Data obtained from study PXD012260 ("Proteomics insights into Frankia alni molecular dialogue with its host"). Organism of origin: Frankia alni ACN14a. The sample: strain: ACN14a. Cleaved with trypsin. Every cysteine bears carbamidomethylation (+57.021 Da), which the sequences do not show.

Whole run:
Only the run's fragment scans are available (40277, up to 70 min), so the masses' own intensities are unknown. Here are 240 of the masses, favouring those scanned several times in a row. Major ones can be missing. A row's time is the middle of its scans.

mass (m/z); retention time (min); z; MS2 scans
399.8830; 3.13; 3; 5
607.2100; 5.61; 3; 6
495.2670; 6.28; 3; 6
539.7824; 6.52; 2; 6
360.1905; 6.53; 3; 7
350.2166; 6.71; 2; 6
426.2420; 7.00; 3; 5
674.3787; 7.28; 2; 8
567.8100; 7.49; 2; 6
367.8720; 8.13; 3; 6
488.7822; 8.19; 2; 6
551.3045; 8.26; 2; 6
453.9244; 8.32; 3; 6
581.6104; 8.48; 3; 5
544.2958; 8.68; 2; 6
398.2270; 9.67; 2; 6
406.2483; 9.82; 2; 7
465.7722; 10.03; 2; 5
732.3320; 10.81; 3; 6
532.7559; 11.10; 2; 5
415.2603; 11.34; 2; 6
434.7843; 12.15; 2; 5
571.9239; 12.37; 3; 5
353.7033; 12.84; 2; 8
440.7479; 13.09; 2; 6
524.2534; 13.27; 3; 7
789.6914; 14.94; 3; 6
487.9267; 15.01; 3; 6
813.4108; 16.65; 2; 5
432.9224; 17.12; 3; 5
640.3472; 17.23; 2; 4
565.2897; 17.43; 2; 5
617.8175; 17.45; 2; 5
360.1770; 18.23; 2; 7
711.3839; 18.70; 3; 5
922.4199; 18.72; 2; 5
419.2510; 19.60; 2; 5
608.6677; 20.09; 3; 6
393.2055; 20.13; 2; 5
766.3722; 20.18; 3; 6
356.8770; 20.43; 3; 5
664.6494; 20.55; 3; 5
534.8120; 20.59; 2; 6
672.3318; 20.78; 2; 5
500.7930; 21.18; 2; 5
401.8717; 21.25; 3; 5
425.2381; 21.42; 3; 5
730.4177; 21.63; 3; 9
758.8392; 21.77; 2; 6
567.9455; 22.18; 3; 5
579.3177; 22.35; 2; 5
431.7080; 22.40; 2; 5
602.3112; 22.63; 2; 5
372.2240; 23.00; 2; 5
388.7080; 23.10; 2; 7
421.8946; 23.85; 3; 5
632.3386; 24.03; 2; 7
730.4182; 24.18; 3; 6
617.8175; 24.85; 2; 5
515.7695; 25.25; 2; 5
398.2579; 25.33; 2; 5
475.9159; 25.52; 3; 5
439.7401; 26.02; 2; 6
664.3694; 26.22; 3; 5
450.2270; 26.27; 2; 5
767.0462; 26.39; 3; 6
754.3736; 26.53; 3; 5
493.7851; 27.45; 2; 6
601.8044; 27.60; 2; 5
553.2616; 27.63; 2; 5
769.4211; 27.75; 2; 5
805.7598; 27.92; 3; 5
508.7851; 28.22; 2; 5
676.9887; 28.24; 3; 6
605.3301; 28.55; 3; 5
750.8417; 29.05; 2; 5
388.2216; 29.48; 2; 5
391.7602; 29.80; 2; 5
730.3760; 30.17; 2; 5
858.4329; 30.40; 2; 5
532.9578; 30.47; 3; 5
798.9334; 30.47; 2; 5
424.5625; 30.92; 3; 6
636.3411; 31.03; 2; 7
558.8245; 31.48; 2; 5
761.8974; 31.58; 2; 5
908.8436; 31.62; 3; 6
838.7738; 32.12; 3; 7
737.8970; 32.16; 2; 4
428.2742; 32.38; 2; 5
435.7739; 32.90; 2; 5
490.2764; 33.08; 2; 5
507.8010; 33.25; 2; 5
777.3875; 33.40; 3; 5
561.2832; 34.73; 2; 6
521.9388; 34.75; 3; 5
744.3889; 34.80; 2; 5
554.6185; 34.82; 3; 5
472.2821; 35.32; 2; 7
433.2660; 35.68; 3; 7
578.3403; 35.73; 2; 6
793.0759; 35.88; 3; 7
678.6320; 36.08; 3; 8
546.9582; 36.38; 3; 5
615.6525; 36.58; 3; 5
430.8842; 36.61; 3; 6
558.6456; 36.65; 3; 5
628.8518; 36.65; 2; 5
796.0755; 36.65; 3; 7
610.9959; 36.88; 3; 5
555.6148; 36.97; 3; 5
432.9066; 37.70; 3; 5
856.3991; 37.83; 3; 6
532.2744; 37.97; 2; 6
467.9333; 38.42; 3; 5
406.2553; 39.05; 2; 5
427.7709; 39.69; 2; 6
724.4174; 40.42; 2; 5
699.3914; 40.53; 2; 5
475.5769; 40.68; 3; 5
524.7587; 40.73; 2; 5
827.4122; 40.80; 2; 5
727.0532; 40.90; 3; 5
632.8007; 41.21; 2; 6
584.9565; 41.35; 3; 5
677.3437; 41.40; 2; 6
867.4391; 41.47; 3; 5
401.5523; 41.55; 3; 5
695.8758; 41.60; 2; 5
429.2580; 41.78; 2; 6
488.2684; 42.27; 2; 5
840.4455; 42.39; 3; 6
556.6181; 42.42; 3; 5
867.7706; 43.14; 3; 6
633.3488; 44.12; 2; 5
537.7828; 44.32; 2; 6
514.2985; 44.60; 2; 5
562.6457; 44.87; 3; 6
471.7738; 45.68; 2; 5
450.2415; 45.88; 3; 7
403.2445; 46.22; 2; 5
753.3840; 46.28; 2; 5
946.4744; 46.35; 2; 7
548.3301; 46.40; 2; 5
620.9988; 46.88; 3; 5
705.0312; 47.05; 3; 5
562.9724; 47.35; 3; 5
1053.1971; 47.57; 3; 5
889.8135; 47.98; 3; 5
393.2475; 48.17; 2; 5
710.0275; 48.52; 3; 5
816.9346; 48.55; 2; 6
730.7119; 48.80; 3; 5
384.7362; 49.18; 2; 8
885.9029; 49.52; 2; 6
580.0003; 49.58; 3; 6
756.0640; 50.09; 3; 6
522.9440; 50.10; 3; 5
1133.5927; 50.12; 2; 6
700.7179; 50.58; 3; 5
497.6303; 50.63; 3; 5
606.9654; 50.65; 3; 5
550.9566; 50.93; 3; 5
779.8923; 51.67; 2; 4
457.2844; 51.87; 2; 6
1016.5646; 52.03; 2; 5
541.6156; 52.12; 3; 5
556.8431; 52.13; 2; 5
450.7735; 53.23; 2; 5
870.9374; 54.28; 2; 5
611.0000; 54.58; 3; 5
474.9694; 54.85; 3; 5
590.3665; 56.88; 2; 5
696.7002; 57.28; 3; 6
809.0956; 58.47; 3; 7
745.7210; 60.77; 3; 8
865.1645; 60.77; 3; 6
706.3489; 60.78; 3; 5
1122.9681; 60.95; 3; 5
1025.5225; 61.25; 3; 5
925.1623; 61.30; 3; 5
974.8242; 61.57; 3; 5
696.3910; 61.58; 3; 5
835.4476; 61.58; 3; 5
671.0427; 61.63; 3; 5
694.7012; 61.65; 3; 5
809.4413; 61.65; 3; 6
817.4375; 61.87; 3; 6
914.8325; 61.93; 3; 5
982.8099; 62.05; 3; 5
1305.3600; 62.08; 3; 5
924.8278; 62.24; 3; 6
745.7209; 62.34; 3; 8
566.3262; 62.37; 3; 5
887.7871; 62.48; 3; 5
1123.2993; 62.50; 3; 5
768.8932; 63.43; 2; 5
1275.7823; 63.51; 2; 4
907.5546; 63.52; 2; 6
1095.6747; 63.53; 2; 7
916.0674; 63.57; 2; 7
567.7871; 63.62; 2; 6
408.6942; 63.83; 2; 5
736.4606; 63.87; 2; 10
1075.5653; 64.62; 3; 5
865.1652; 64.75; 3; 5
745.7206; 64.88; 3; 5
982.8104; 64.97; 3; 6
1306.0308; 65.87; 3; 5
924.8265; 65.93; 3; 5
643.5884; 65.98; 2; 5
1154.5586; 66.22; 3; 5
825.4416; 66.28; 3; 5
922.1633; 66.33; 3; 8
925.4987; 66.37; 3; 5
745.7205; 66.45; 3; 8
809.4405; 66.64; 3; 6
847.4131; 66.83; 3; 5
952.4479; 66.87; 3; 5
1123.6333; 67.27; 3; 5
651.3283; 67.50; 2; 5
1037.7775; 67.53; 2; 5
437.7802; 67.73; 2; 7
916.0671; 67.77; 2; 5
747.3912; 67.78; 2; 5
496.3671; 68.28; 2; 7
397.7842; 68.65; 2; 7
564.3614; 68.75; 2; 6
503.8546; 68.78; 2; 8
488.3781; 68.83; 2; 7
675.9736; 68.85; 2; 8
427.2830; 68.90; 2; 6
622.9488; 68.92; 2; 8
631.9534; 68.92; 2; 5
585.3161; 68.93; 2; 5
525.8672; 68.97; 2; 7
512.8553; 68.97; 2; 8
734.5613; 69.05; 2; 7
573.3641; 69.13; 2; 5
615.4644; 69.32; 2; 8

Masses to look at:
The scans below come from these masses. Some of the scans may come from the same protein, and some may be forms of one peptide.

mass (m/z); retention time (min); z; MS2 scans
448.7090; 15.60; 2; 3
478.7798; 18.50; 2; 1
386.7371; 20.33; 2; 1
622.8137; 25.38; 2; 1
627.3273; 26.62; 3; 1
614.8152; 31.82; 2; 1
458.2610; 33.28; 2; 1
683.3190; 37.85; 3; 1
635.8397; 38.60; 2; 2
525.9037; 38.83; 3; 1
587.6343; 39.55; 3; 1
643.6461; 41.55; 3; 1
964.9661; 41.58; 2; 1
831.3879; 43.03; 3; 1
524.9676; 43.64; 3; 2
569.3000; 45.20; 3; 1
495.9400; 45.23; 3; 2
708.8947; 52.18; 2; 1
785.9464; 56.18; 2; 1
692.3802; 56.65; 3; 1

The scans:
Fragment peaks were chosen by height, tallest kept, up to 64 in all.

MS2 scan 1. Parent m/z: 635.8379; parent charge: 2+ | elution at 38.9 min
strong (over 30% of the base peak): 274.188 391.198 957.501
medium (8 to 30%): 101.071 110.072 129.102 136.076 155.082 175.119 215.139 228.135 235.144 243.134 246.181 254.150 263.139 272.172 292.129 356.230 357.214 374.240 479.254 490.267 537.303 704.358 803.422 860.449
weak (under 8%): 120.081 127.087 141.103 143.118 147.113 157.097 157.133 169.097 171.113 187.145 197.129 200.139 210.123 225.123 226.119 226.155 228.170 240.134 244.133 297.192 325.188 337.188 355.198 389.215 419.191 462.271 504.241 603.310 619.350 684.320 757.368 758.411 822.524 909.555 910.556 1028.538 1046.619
Peak identities:
175.119,y1
215.139,a2
225.123,b2-H2O
226.119,int. APG
243.134,b2
254.150,int. PGV
274.188,y2
325.188,int. APGV
355.198,int. PGVT
357.214,int. GVTV
389.215,y3
479.254,y9²⁺
504.241,y4
603.310,y5
704.358,y6
803.422,y7
860.449,y8
957.501,y9
1028.538,y10
Peptide call: ELAPGVTVDDVR
Conf.: 0.99
Next best: none found

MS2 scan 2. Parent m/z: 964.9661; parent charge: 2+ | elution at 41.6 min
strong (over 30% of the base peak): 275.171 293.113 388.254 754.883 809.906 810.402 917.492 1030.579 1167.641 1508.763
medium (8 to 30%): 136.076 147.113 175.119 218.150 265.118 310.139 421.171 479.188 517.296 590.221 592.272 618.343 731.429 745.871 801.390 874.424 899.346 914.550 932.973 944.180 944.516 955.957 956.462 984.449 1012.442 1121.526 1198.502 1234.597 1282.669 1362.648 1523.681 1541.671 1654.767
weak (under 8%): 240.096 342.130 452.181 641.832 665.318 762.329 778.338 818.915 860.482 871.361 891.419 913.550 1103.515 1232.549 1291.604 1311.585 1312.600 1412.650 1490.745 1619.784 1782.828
Peak identities:
136.076,Y immonium
147.113,y1
218.150,y2
265.118,a2
275.171,y3
293.113,b2
342.130,int. PED
388.254,y4
421.171,b3
479.188,int. PEDH
517.296,y5
592.272,int. PEDHI
618.343,y6
641.832,y12²⁺
731.429,y7
745.871,y14-H2O²⁺
754.883,y14²⁺
762.329,b13-H2O²⁺
809.906,y15-H2O²⁺
810.402,y15-NH3²⁺
818.915,y15²⁺
860.482,y8
871.361,a7
874.424,y16-H2O²⁺
899.346,b7
917.492,y9
955.957,p-H2O²⁺
956.462,p-NH3²⁺
1012.442,b8
1030.579,y10
1167.641,y11
1198.502,b10
1282.669,y12
1311.585,b11
1412.650,b12
1490.745,y14-H2O
1508.763,y14
1523.681,b13-H2O
1541.671,b13
1619.784,y15-NH3
1654.767,b14
1782.828,b16
Peptide call: YEQPEDHIGELTEIGAK
Conf.: 0.99
Next best: none found

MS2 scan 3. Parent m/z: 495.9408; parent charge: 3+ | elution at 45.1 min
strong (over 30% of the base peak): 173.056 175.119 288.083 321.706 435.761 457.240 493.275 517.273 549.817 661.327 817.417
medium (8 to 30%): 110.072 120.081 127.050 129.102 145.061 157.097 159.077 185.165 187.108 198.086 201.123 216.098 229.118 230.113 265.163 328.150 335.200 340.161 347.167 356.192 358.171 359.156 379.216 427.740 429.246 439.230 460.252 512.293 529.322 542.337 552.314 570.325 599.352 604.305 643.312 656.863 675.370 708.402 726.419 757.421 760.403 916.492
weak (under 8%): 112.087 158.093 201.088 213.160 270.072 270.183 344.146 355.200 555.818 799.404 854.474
Peak identities:
112.087,R-NH3 immonium
127.050,int. GS-H2O
129.102,int. GV-CO
145.061,int. GS
157.097,int. GV
158.093,y1-NH3
159.077,b2
173.056,int. GD
175.119,y1
185.165,int. VI-CO
213.160,int. VI
230.113,b3
270.183,int. GVI
340.161,b5-H2O
347.167,y3
358.171,b5
429.246,a6
439.230,b6-H2O
457.240,b6
460.252,y4
517.273,y5
552.314,b7-H2O
555.818,y12-H2O²⁺
570.325,b7
604.305,y6
643.312,y7-H2O
661.327,y7
708.402,b9-H2O
726.419,b9
799.404,y9-H2O
817.417,y9
916.492,y10
Peptide call: TGAAGVIVGVGSGLGDR
Conf.: 0.99
Next best: none found

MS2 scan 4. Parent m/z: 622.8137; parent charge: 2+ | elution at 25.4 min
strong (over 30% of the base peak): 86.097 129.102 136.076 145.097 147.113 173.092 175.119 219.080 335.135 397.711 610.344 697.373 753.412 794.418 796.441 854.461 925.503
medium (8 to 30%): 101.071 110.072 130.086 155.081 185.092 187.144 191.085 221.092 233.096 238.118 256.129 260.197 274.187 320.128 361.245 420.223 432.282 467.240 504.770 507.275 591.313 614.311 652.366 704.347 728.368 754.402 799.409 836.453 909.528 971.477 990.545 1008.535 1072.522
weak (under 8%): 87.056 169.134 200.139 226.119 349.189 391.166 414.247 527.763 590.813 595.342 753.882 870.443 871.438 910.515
Peak identities:
86.097,L/I immonium
129.102,y1-H2O
130.086,y1-NH3
136.076,Y immonium
145.097,a2
147.113,y1
155.081,b2-H2O
173.092,b2
256.129,b3-CH4SO
260.197,y2
320.128,b3
361.245,y3
391.166,b4
432.282,y4
527.763,y10-H2O²⁺
590.813,p-CH4SO²⁺
595.342,y5
652.366,y6
753.412,y7
836.453,y8-H2O
854.461,y8
925.503,y9
1008.535,y10-CH4SO
Peptide call: TAM[+15.9949]ATTGYATLK
Conf.: 0.99
Next best: none found

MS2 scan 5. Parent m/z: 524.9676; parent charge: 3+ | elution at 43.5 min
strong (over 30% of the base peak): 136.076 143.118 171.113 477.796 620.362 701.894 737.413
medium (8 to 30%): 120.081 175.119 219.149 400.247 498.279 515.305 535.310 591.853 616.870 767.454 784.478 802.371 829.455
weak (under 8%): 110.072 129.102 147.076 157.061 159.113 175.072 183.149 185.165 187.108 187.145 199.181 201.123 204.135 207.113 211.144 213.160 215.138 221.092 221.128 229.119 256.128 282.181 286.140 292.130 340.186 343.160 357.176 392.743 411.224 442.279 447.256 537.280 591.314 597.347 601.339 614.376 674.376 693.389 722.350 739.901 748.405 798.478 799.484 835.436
Peak identities:
136.076,Y immonium
143.118,a2
171.113,b2
175.119,y1
185.165,int. IV-CO
201.123,int. LD-CO
213.160,int. IV
221.092,int. YG
229.119,int. LD
286.140,int. GLD
292.130,int. AYG
343.160,int. DAVG
357.176,int. GLDA
392.743,y7²⁺
442.279,y8²⁺
477.796,y9²⁺
498.279,y4-NH3
515.305,y4
535.310,y10²⁺
591.853,y11²⁺
597.347,y5-NH3
614.376,y5
620.362,y12²⁺
701.894,y13²⁺
737.413,y14²⁺
767.454,y7-NH3
784.478,y7
Peptide call: VAYGLDAVGIVPSRR
Conf.: 0.99
Next best: none found

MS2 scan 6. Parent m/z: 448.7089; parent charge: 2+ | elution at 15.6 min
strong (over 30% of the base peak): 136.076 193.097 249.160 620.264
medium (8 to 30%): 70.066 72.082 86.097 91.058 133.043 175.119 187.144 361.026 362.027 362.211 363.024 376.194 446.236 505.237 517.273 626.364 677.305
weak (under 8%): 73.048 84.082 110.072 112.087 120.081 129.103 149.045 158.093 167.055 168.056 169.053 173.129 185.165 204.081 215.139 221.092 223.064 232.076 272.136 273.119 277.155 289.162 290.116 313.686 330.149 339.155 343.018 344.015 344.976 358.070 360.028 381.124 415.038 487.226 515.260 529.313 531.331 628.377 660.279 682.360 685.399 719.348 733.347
Peak identities:
86.097,L/I immonium
112.087,R-NH3 immonium
136.076,Y immonium
158.093,y1-NH3
175.119,y1
249.160,a2
272.136,y3-NH3
277.155,b2
289.162,y3
376.194,y4
487.226,y5-H2O
505.237,y5
620.264,y6
733.347,y7
Peptide call: YLDESGGR
Conf.: 0.99
Next best: none found

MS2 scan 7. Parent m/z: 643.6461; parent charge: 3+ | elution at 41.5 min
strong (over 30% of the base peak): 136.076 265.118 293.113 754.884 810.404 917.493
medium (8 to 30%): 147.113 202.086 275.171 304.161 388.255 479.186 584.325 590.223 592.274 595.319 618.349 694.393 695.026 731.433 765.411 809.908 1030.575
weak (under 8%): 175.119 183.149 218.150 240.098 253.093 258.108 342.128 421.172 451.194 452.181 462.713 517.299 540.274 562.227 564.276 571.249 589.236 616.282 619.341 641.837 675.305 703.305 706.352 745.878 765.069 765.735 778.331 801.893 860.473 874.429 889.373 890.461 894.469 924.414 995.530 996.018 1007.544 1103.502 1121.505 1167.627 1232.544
The same neutral mass as scan 2, in a different charge state and at about the same time. The peaks in common include scan 2's y6, y7, y8, y9, y10, y11, y12²⁺ and y14²⁺.
Peak identities:
136.076,Y immonium
147.113,y1
218.150,y2
240.098,int. EQ-H2O
253.093,int. DH
258.108,int. EQ
265.118,a2
275.171,y3
293.113,b2
342.128,int. PED
388.255,y4
421.172,b3
479.186,int. PEDH
517.299,y5
584.325,y11²⁺
592.274,int. PEDHI
618.349,y6
641.837,y12²⁺
706.352,y13²⁺
731.433,y7
745.878,y14-H2O²⁺
754.884,y14²⁺
809.908,y15-H2O²⁺
810.404,y15-NH3²⁺
860.473,y8
874.429,y16-H2O²⁺
917.493,y9
1030.575,y10
1167.627,y11
Peptide call: YEQPEDHIGELTEIGAK
Conf.: 0.99
Next best: none found

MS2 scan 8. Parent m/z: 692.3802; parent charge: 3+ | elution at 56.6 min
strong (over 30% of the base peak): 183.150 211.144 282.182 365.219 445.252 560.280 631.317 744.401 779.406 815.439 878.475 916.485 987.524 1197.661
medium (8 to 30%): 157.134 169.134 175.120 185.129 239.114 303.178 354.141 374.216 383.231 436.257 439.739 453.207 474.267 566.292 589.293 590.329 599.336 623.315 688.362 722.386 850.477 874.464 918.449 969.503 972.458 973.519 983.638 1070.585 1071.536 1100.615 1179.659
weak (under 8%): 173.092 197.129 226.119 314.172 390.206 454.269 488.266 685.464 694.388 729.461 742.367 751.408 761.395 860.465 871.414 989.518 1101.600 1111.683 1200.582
Peak identities:
157.134,int. LA-CO
169.134,int. VP-CO
173.092,int. AT
175.120,y1
183.150,int. PL-CO
185.129,int. LA
197.129,int. VP
211.144,int. PL
239.114,b2
282.182,int. PLA
303.178,y3
354.141,b3
374.216,y4
383.231,int. PLAT
390.206,b8²⁺
439.739,b9²⁺
445.252,y5
453.207,b4
454.269,int. PLATA
488.266,b10²⁺
560.280,y6
566.292,b5
590.329,y13-H2O²⁺
599.336,y13²⁺
623.315,b6
631.317,y7
694.388,a7
722.386,b7
744.401,y8
751.408,a8
761.395,b8-H2O
779.406,b8
815.439,y9
850.477,a9
860.465,b9-H2O
878.475,b9
916.485,y10
987.524,y11
1100.615,y12
1179.659,y13-H2O
1197.661,y13
Peptide call: THDVLGVGVPLATAIADAAGAR
Conf.: 0.99
Next best: none found
Probable second peptide in the scan: YDTTLGTLAAPVSVVDEGIR [z=3] - y4 474.267, y5 589.293, y6 688.362, y8 874.464, y10 1070.585

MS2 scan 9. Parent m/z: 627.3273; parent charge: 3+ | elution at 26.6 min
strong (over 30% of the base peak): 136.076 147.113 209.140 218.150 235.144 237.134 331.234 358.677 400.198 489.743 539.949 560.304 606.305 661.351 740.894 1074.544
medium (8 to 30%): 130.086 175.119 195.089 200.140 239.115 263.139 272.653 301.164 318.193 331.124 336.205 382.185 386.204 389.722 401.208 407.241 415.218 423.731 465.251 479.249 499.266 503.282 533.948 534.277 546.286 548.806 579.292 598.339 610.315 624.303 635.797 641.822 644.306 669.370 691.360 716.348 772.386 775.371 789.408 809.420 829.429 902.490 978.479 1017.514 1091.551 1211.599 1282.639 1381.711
Peak identities:
130.086,y1-NH3
136.076,Y immonium
147.113,y1
195.089,int. HG
200.140,y2-H2O
209.140,int. VH-CO
218.150,y2
235.144,a2
237.134,int. VH
263.139,b2
331.124,int. TGGD
331.234,y3
336.205,int. VHV
382.185,b3-H2O
386.204,y8-H2O²⁺
400.198,b3
407.241,int. HVVA
489.743,b9²⁺
499.266,b4
503.282,y5
539.949,y16³⁺
546.286,b10²⁺
560.304,y6
598.339,b5
606.305,y12²⁺
610.315,b11²⁺
641.822,y13²⁺
661.351,y7
669.370,b6
691.360,y14²⁺
740.894,y15²⁺
772.386,y8-NH3
775.371,b15²⁺
789.408,y8
809.420,y16²⁺
902.490,y9
978.479,b9
1017.514,y10
1074.544,y11
1211.599,y12
1282.639,y13
1381.711,y14
Peptide call: YVHVVAHGDLQTGGDLAK
Conf.: 0.99
Next best: none found

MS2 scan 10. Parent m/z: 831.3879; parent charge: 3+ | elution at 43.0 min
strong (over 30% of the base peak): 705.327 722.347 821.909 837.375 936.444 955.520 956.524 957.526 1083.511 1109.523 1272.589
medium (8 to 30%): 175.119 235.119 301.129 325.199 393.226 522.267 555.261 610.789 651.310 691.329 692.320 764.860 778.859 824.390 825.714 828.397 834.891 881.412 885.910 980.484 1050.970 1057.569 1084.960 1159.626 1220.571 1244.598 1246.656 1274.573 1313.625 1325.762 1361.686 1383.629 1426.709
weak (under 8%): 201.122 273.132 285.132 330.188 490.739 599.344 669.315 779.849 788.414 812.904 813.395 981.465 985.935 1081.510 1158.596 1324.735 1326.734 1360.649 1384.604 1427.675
Peak identities:
175.119,y1
301.129,int. YH
325.199,b3
393.226,y3
490.739,b10²⁺
522.267,y4
555.261,b11²⁺
610.789,y10²⁺
651.310,y5
692.320,y11²⁺
705.327,b13²⁺
722.347,y6
778.859,b14²⁺
824.390,b8
825.714,p-NH3³⁺
828.397,b15²⁺
834.891,y14²⁺
837.375,y7
881.412,b9
885.910,b16²⁺
936.444,y8
980.484,b10
1083.511,y9
1109.523,b11
1220.571,y10
1244.598,a12
1272.589,b12
1383.629,y11
Peptide call: APRPGETDGVEYHFVDAEEFAR
Conf.: 0.99
Next best: none found

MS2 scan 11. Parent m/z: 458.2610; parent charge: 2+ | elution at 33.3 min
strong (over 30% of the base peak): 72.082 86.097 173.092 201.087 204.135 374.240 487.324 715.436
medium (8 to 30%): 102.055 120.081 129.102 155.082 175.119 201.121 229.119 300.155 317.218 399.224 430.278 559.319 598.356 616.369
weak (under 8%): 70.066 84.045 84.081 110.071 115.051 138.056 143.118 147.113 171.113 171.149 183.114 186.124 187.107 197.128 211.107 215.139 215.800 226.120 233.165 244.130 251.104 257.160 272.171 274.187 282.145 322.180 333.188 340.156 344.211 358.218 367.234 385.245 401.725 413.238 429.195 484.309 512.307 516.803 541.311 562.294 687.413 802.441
Peak identities:
72.082,V immonium
84.045,E-H2O immonium
84.081,K-NH3 immonium
86.097,L/I immonium
102.055,E immonium
129.102,y1-H2O
143.118,int. IG-CO
147.113,y1
171.113,int. IG
173.092,a2
186.124,y2-H2O
187.107,y2-NH3
201.087,b2
204.135,y2
211.107,int. EV-H2O
229.119,int. EV
282.145,b3-H2O
300.155,b3
317.218,y3
358.218,y7²⁺
374.240,y4
399.224,int. VEIG
413.238,int. EIGI
429.195,b4
487.324,y5
598.356,y6-H2O
616.369,y6
715.436,y7
Peptide call: AEVEIGIGK
Conf.: 0.99
Next best: none found

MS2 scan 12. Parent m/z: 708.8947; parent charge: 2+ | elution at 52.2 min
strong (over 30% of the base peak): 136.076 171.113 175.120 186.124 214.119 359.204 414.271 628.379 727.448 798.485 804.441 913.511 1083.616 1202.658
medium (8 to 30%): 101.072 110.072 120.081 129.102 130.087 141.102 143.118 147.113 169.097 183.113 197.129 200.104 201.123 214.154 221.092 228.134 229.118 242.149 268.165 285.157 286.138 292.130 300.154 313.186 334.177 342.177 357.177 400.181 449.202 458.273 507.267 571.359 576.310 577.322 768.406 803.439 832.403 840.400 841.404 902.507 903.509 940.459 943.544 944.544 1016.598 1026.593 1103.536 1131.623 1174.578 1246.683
Relative to scan 5, the neutral mass is about 156.11 Da lighter. Recurring here: scan 5's b2 and y1. Moved by the same mass: scan 5's y4 to 359.204 (y3 here), y5 to 458.273 (y4 here), y7 to 628.379 (y6 here).
Peak identities:
136.076,Y immonium
143.118,a2
171.113,b2
175.120,y1
197.129,int. VP
201.123,int. LD-CO
221.092,int. YG
228.134,int. AVG
229.118,int. LD
286.138,int. GLD
292.130,int. AYG
300.154,int. LDA
334.177,b3
342.177,y3-NH3
357.177,int. GLDA
359.204,y3
449.202,int. YGLD
458.273,y4
571.359,y5
628.379,y6
727.448,y7
798.485,y8
913.511,y9
1026.593,y10
1083.616,y11
1246.683,y12
Peptide call: VAYGLDAVGIVPSR
Conf.: 0.99
Next best: none found
Probable second peptide in the scan: NVADLVNISSVAGR [z=2] - b2 214.119, b3 285.157, b4 400.181, y6 576.310, y8 803.439, y9 902.507

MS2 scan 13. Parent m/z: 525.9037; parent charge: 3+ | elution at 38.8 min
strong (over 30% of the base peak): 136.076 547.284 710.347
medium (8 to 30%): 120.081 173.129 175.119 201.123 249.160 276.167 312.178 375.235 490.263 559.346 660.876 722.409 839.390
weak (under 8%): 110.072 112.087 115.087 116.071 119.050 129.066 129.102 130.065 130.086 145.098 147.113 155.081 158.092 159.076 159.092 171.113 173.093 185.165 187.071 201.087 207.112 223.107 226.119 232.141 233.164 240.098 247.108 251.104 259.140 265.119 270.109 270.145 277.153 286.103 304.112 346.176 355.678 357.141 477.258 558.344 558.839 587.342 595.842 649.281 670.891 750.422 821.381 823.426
Peak identities: no ion series assigned
Peptide call: unidentified
Several fragments fit a peptide of similar m/z: YSISDTAEYGDVTR [z=3] - y1 175.119, b2 251.104, y2 276.167, y3 375.235, y4 490.263, y5 547.284, y6 710.347, y7 839.390

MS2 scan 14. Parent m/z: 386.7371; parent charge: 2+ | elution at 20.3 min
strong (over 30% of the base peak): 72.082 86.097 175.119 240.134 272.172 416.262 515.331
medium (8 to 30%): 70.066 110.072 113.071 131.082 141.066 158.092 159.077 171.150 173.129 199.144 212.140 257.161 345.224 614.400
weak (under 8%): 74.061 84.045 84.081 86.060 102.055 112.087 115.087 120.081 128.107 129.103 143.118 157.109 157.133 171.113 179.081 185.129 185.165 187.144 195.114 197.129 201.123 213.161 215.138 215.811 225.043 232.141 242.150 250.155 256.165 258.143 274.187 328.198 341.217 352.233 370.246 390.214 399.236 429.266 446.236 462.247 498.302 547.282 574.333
Peak identities:
72.082,V immonium
74.061,T immonium
112.087,R-NH3 immonium
131.082,a2
141.066,b2-H2O
143.118,int. VA-CO
157.109,y1-H2O
158.092,y1-NH3
159.077,b2
171.113,int. VA
171.150,int. VV-CO
173.129,int. TV-CO
175.119,y1
199.144,int. VV
201.123,int. TV
240.134,b3-H2O
242.150,int. VAA
257.161,y2-NH3
258.143,b3
274.187,y2
328.198,y3-NH3
341.217,int. VVAA
345.224,y3
399.236,y4-NH3
416.262,y4
498.302,y5-NH3
515.331,y5
614.400,y6
Peptide call: GTVVAAVR
Conf.: 0.99
Next best: none found

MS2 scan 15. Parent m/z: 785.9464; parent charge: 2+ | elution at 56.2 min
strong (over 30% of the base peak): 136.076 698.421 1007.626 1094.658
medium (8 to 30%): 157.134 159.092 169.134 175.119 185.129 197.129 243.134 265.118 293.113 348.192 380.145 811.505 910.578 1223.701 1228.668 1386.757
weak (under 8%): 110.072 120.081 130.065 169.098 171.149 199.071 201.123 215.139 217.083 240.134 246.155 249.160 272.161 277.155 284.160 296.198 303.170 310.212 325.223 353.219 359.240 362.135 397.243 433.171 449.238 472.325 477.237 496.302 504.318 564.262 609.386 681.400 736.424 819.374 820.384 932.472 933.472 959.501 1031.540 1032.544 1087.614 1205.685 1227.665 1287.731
Peak identities:
136.076,Y immonium
157.134,a2
169.134,int. PV-CO
175.119,y1
185.129,b2
197.129,int. PV
199.071,int. ES-H2O
215.139,int. EL-CO
217.083,int. ES
243.134,int. EL
246.155,y2
249.160,int. LY-CO
265.118,int. YE-CO
277.155,int. LY
284.160,int. SPV
293.113,int. YE
310.212,int. PVL
348.192,b3
359.240,y3
362.135,int. YES-H2O
380.145,int. YES
397.243,int. SPVL
449.238,a4
472.325,y4
477.237,b4
504.318,y9²⁺
564.262,b5
681.400,y6-NH3
698.421,y6
811.505,y7
910.578,y8
1007.626,y9
1094.658,y10
1205.685,y11-H2O
1223.701,y11
1386.757,y12
Peptide call: ALYESPVLPELIAR
Conf.: 0.99
Next best: none found

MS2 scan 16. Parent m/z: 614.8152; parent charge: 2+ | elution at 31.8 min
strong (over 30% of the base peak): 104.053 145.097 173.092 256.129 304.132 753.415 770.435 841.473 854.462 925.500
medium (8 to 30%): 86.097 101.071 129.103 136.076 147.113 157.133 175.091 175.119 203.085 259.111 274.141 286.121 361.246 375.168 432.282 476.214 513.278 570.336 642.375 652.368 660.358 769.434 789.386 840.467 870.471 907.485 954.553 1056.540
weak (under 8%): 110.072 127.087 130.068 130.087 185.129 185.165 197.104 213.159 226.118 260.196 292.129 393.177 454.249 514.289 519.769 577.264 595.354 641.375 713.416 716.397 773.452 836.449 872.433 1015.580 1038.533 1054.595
Against scan 4, this peptide measures about 16.00 Da lighter. Shared peaks include that scan's y1, y2, y3, y4, y6, y7, y8 and y9. Moved by the same mass: that scan's b3 to 304.132, b4 to 375.168.
Peak identities:
86.097,L/I immonium
104.053,M immonium
129.103,y1-H2O
130.087,y1-NH3
136.076,Y immonium
145.097,a2
147.113,y1
173.092,b2
175.091,int. AM-CO
203.085,int. AM
260.196,y2
286.121,b3-H2O
292.129,int. GYA
304.132,b3
361.246,y3
375.168,b4
393.177,int. TGYA
432.282,y4
454.249,y9-H2O²⁺
476.214,b5
519.769,y10-H2O²⁺
577.264,b6
652.368,y6
753.415,y7
836.449,y8-H2O
854.462,y8
907.485,y9-H2O
925.500,y9
1038.533,y10-H2O
1056.540,y10
Peptide call: TAMATTGYATLK
Conf.: 0.99
Next best: none found
Probable second peptide in the scan: SSVLAGAAPQAVR [z=2] - y1 175.119, b3 274.141, y5 570.336, y6 641.375, y8 769.434, y9 840.467

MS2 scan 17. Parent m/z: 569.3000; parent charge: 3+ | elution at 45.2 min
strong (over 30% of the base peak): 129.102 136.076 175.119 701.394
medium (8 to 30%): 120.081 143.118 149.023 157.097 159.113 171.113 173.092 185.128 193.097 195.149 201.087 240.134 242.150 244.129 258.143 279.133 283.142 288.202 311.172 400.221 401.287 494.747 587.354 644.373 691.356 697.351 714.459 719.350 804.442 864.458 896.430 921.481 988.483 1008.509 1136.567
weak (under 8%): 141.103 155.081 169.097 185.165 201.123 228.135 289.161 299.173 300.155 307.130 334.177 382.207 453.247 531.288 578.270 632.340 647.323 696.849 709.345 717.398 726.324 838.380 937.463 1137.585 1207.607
Peak identities: no ion series assigned
Peptide call: none found

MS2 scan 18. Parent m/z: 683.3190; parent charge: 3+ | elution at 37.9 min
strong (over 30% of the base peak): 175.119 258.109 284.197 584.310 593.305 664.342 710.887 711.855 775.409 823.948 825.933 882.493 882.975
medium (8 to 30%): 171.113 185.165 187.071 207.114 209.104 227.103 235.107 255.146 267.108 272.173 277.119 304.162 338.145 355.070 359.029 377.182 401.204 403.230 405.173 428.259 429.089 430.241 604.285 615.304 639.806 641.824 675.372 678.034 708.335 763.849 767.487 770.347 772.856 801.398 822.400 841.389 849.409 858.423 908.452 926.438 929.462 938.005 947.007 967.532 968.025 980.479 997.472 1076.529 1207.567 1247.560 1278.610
Peak identities:
175.119,y1
207.114,y4-NH3²⁺
255.146,y2-NH3
258.109,b3
272.173,y2
338.145,int. EHA
377.182,a4
401.204,y7²⁺
405.173,b4
430.241,y4
593.305,y5
604.285,y11²⁺
639.806,y12²⁺
664.342,y6
708.335,y13²⁺
763.849,y14-H2O²⁺
770.347,b7
772.856,y14²⁺
801.398,y7
822.400,y15²⁺
841.389,b8
858.423,y8
929.462,y9
1076.529,y10
1207.567,y11
1247.560,b12
1278.610,y12
Peptide call: AGEFVEHAMFAGHAYGTPR
Conf.: 0.99
Next best: none found

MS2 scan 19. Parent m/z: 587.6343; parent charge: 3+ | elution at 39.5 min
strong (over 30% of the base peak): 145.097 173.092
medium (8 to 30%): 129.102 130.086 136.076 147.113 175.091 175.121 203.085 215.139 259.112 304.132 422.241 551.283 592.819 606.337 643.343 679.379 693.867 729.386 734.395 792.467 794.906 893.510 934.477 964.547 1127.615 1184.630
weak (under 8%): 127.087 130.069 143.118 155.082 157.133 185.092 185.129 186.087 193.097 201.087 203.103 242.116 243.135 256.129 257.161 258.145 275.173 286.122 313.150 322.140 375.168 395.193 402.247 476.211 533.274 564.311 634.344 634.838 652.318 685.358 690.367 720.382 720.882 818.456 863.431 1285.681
Against scan 16, this peptide measures about 532.27 Da heavier. Shared peaks include that scan's b2, b3, b4 and y1. Moved by the same mass: that scan's y2 to 792.467 (y6 here), y3 to 893.510 (y7 here), y4 to 964.547 (y8 here), y6 to 1184.630 (y10 here), y7 to 1285.681 (y11 here).
Peak identities:
129.102,y1-H2O
130.086,y1-NH3
136.076,Y immonium
145.097,a2
147.113,y1
155.082,b2-H2O
173.092,b2
175.091,int. AM-CO
185.092,int. TT-H2O
203.085,int. AM
203.103,int. TT
215.139,int. TL
257.161,y2-H2O
258.145,y2-NH3
275.173,y2
286.122,b3-H2O
304.132,b3
322.140,int. TGY
375.168,b4
422.241,y3
533.274,y4-H2O
551.283,y4
564.311,y9²⁺
592.819,y10²⁺
634.344,y11-H2O²⁺
643.343,y11²⁺
679.379,y5
685.358,y12-NH3²⁺
693.867,y12²⁺
720.382,y13-H2O²⁺
720.882,y13-H2O²⁺ 13C
729.386,y13²⁺
792.467,y6
794.906,y14²⁺
893.510,y7
964.547,y8
1127.615,y9
1184.630,y10
1285.681,y11
Peptide call: TAMATTGYATLKEFQK
Conf.: 0.99
Next best: none found

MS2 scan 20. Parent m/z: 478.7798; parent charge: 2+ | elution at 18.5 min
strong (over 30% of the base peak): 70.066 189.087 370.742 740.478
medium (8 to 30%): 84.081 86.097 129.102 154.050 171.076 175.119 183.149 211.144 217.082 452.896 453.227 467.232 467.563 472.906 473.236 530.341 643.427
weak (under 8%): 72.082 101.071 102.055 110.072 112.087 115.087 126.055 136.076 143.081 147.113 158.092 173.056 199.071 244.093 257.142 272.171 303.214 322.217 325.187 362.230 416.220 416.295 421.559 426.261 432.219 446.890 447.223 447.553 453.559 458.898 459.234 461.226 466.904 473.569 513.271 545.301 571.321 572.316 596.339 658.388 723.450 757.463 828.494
Peak identities:
70.066,P immonium
84.081,K-NH3 immonium
86.097,L/I immonium
102.055,E immonium
112.087,R-NH3 immonium
158.092,y1-NH3
175.119,y1
183.149,int. PL-CO
189.087,a2
199.071,b2-H2O
211.144,int. PL
217.082,b2
303.214,y2
322.217,y5²⁺
325.187,int. PLN
362.230,y6-NH3²⁺
370.742,y6²⁺
416.295,y3
426.261,y7-H2O²⁺
530.341,y4
643.427,y5
723.450,y6-NH3
740.478,y6
Peptide call: SEPLNLKR
Conf.: 0.99
Next best: none found

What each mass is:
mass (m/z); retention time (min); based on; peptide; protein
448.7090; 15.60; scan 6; YLDESGGR; Inosine-5'-monophosphate dehydrogenase (Q0RRL4)
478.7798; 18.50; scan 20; SEPLNLKR; Inosine-5'-monophosphate dehydrogenase (Q0RRL4)
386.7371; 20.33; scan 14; GTVVAAVR; gmk
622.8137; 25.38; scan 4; TAM[+15.9949]ATTGYATLK; Inosine-5'-monophosphate dehydrogenase (Q0RRL4)
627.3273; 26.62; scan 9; YVHVVAHGDLQTGGDLAK; Inosine-5'-monophosphate dehydrogenase (Q0RRL4)
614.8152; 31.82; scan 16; TAMATTGYATLK; Inosine-5'-monophosphate dehydrogenase (Q0RRL4)
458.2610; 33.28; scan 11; AEVEIGIGK; Inosine-5'-monophosphate dehydrogenase (Q0RRL4)
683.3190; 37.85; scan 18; AGEFVEHAMFAGHAYGTPR; gmk
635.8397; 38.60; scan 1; ELAPGVTVDDVR; atoA
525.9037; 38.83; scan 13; unknown; -
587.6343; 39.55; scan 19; TAMATTGYATLKEFQK; Inosine-5'-monophosphate dehydrogenase (Q0RRL4)
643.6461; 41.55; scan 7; YEQPEDHIGELTEIGAK; Inosine-5'-monophosphate dehydrogenase (Q0RRL4)
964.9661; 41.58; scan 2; YEQPEDHIGELTEIGAK; Inosine-5'-monophosphate dehydrogenase (Q0RRL4)
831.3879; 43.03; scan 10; APRPGETDGVEYHFVDAEEFAR; gmk
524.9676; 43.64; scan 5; VAYGLDAVGIVPSRR; Inosine-5'-monophosphate dehydrogenase (Q0RRL4)
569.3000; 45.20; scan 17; unknown; -
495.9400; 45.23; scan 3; TGAAGVIVGVGSGLGDR; Inosine-5'-monophosphate dehydrogenase (Q0RRL4)
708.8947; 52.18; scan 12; VAYGLDAVGIVPSR; Inosine-5'-monophosphate dehydrogenase (Q0RRL4)
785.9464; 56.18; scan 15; ALYESPVLPELIAR; Inosine-5'-monophosphate dehydrogenase (Q0RRL4)
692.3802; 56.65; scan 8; THDVLGVGVPLATAIADAAGAR; Inosine-5'-monophosphate dehydrogenase (Q0RRL4)

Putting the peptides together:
- Scans 2, 3, 4, 5, 6, 7, 8, 9, 11, 12, 15, 16, 19 and 20: 12 peptides of Inosine-5'-monophosphate dehydrogenase (FRAAL1140, Q0RRL4). These scans cover residues 2-10, 14-28, 85-101, 113-126, 178-185, 211-249, 252-277 and 352-367 of its 376 residues.
- Scans 10, 14 and 18: 3 peptides of Guanylate kinase (gmk, Q0RF84). These scans cover residues 15-22, 38-59 and 63-81 of its 181 residues.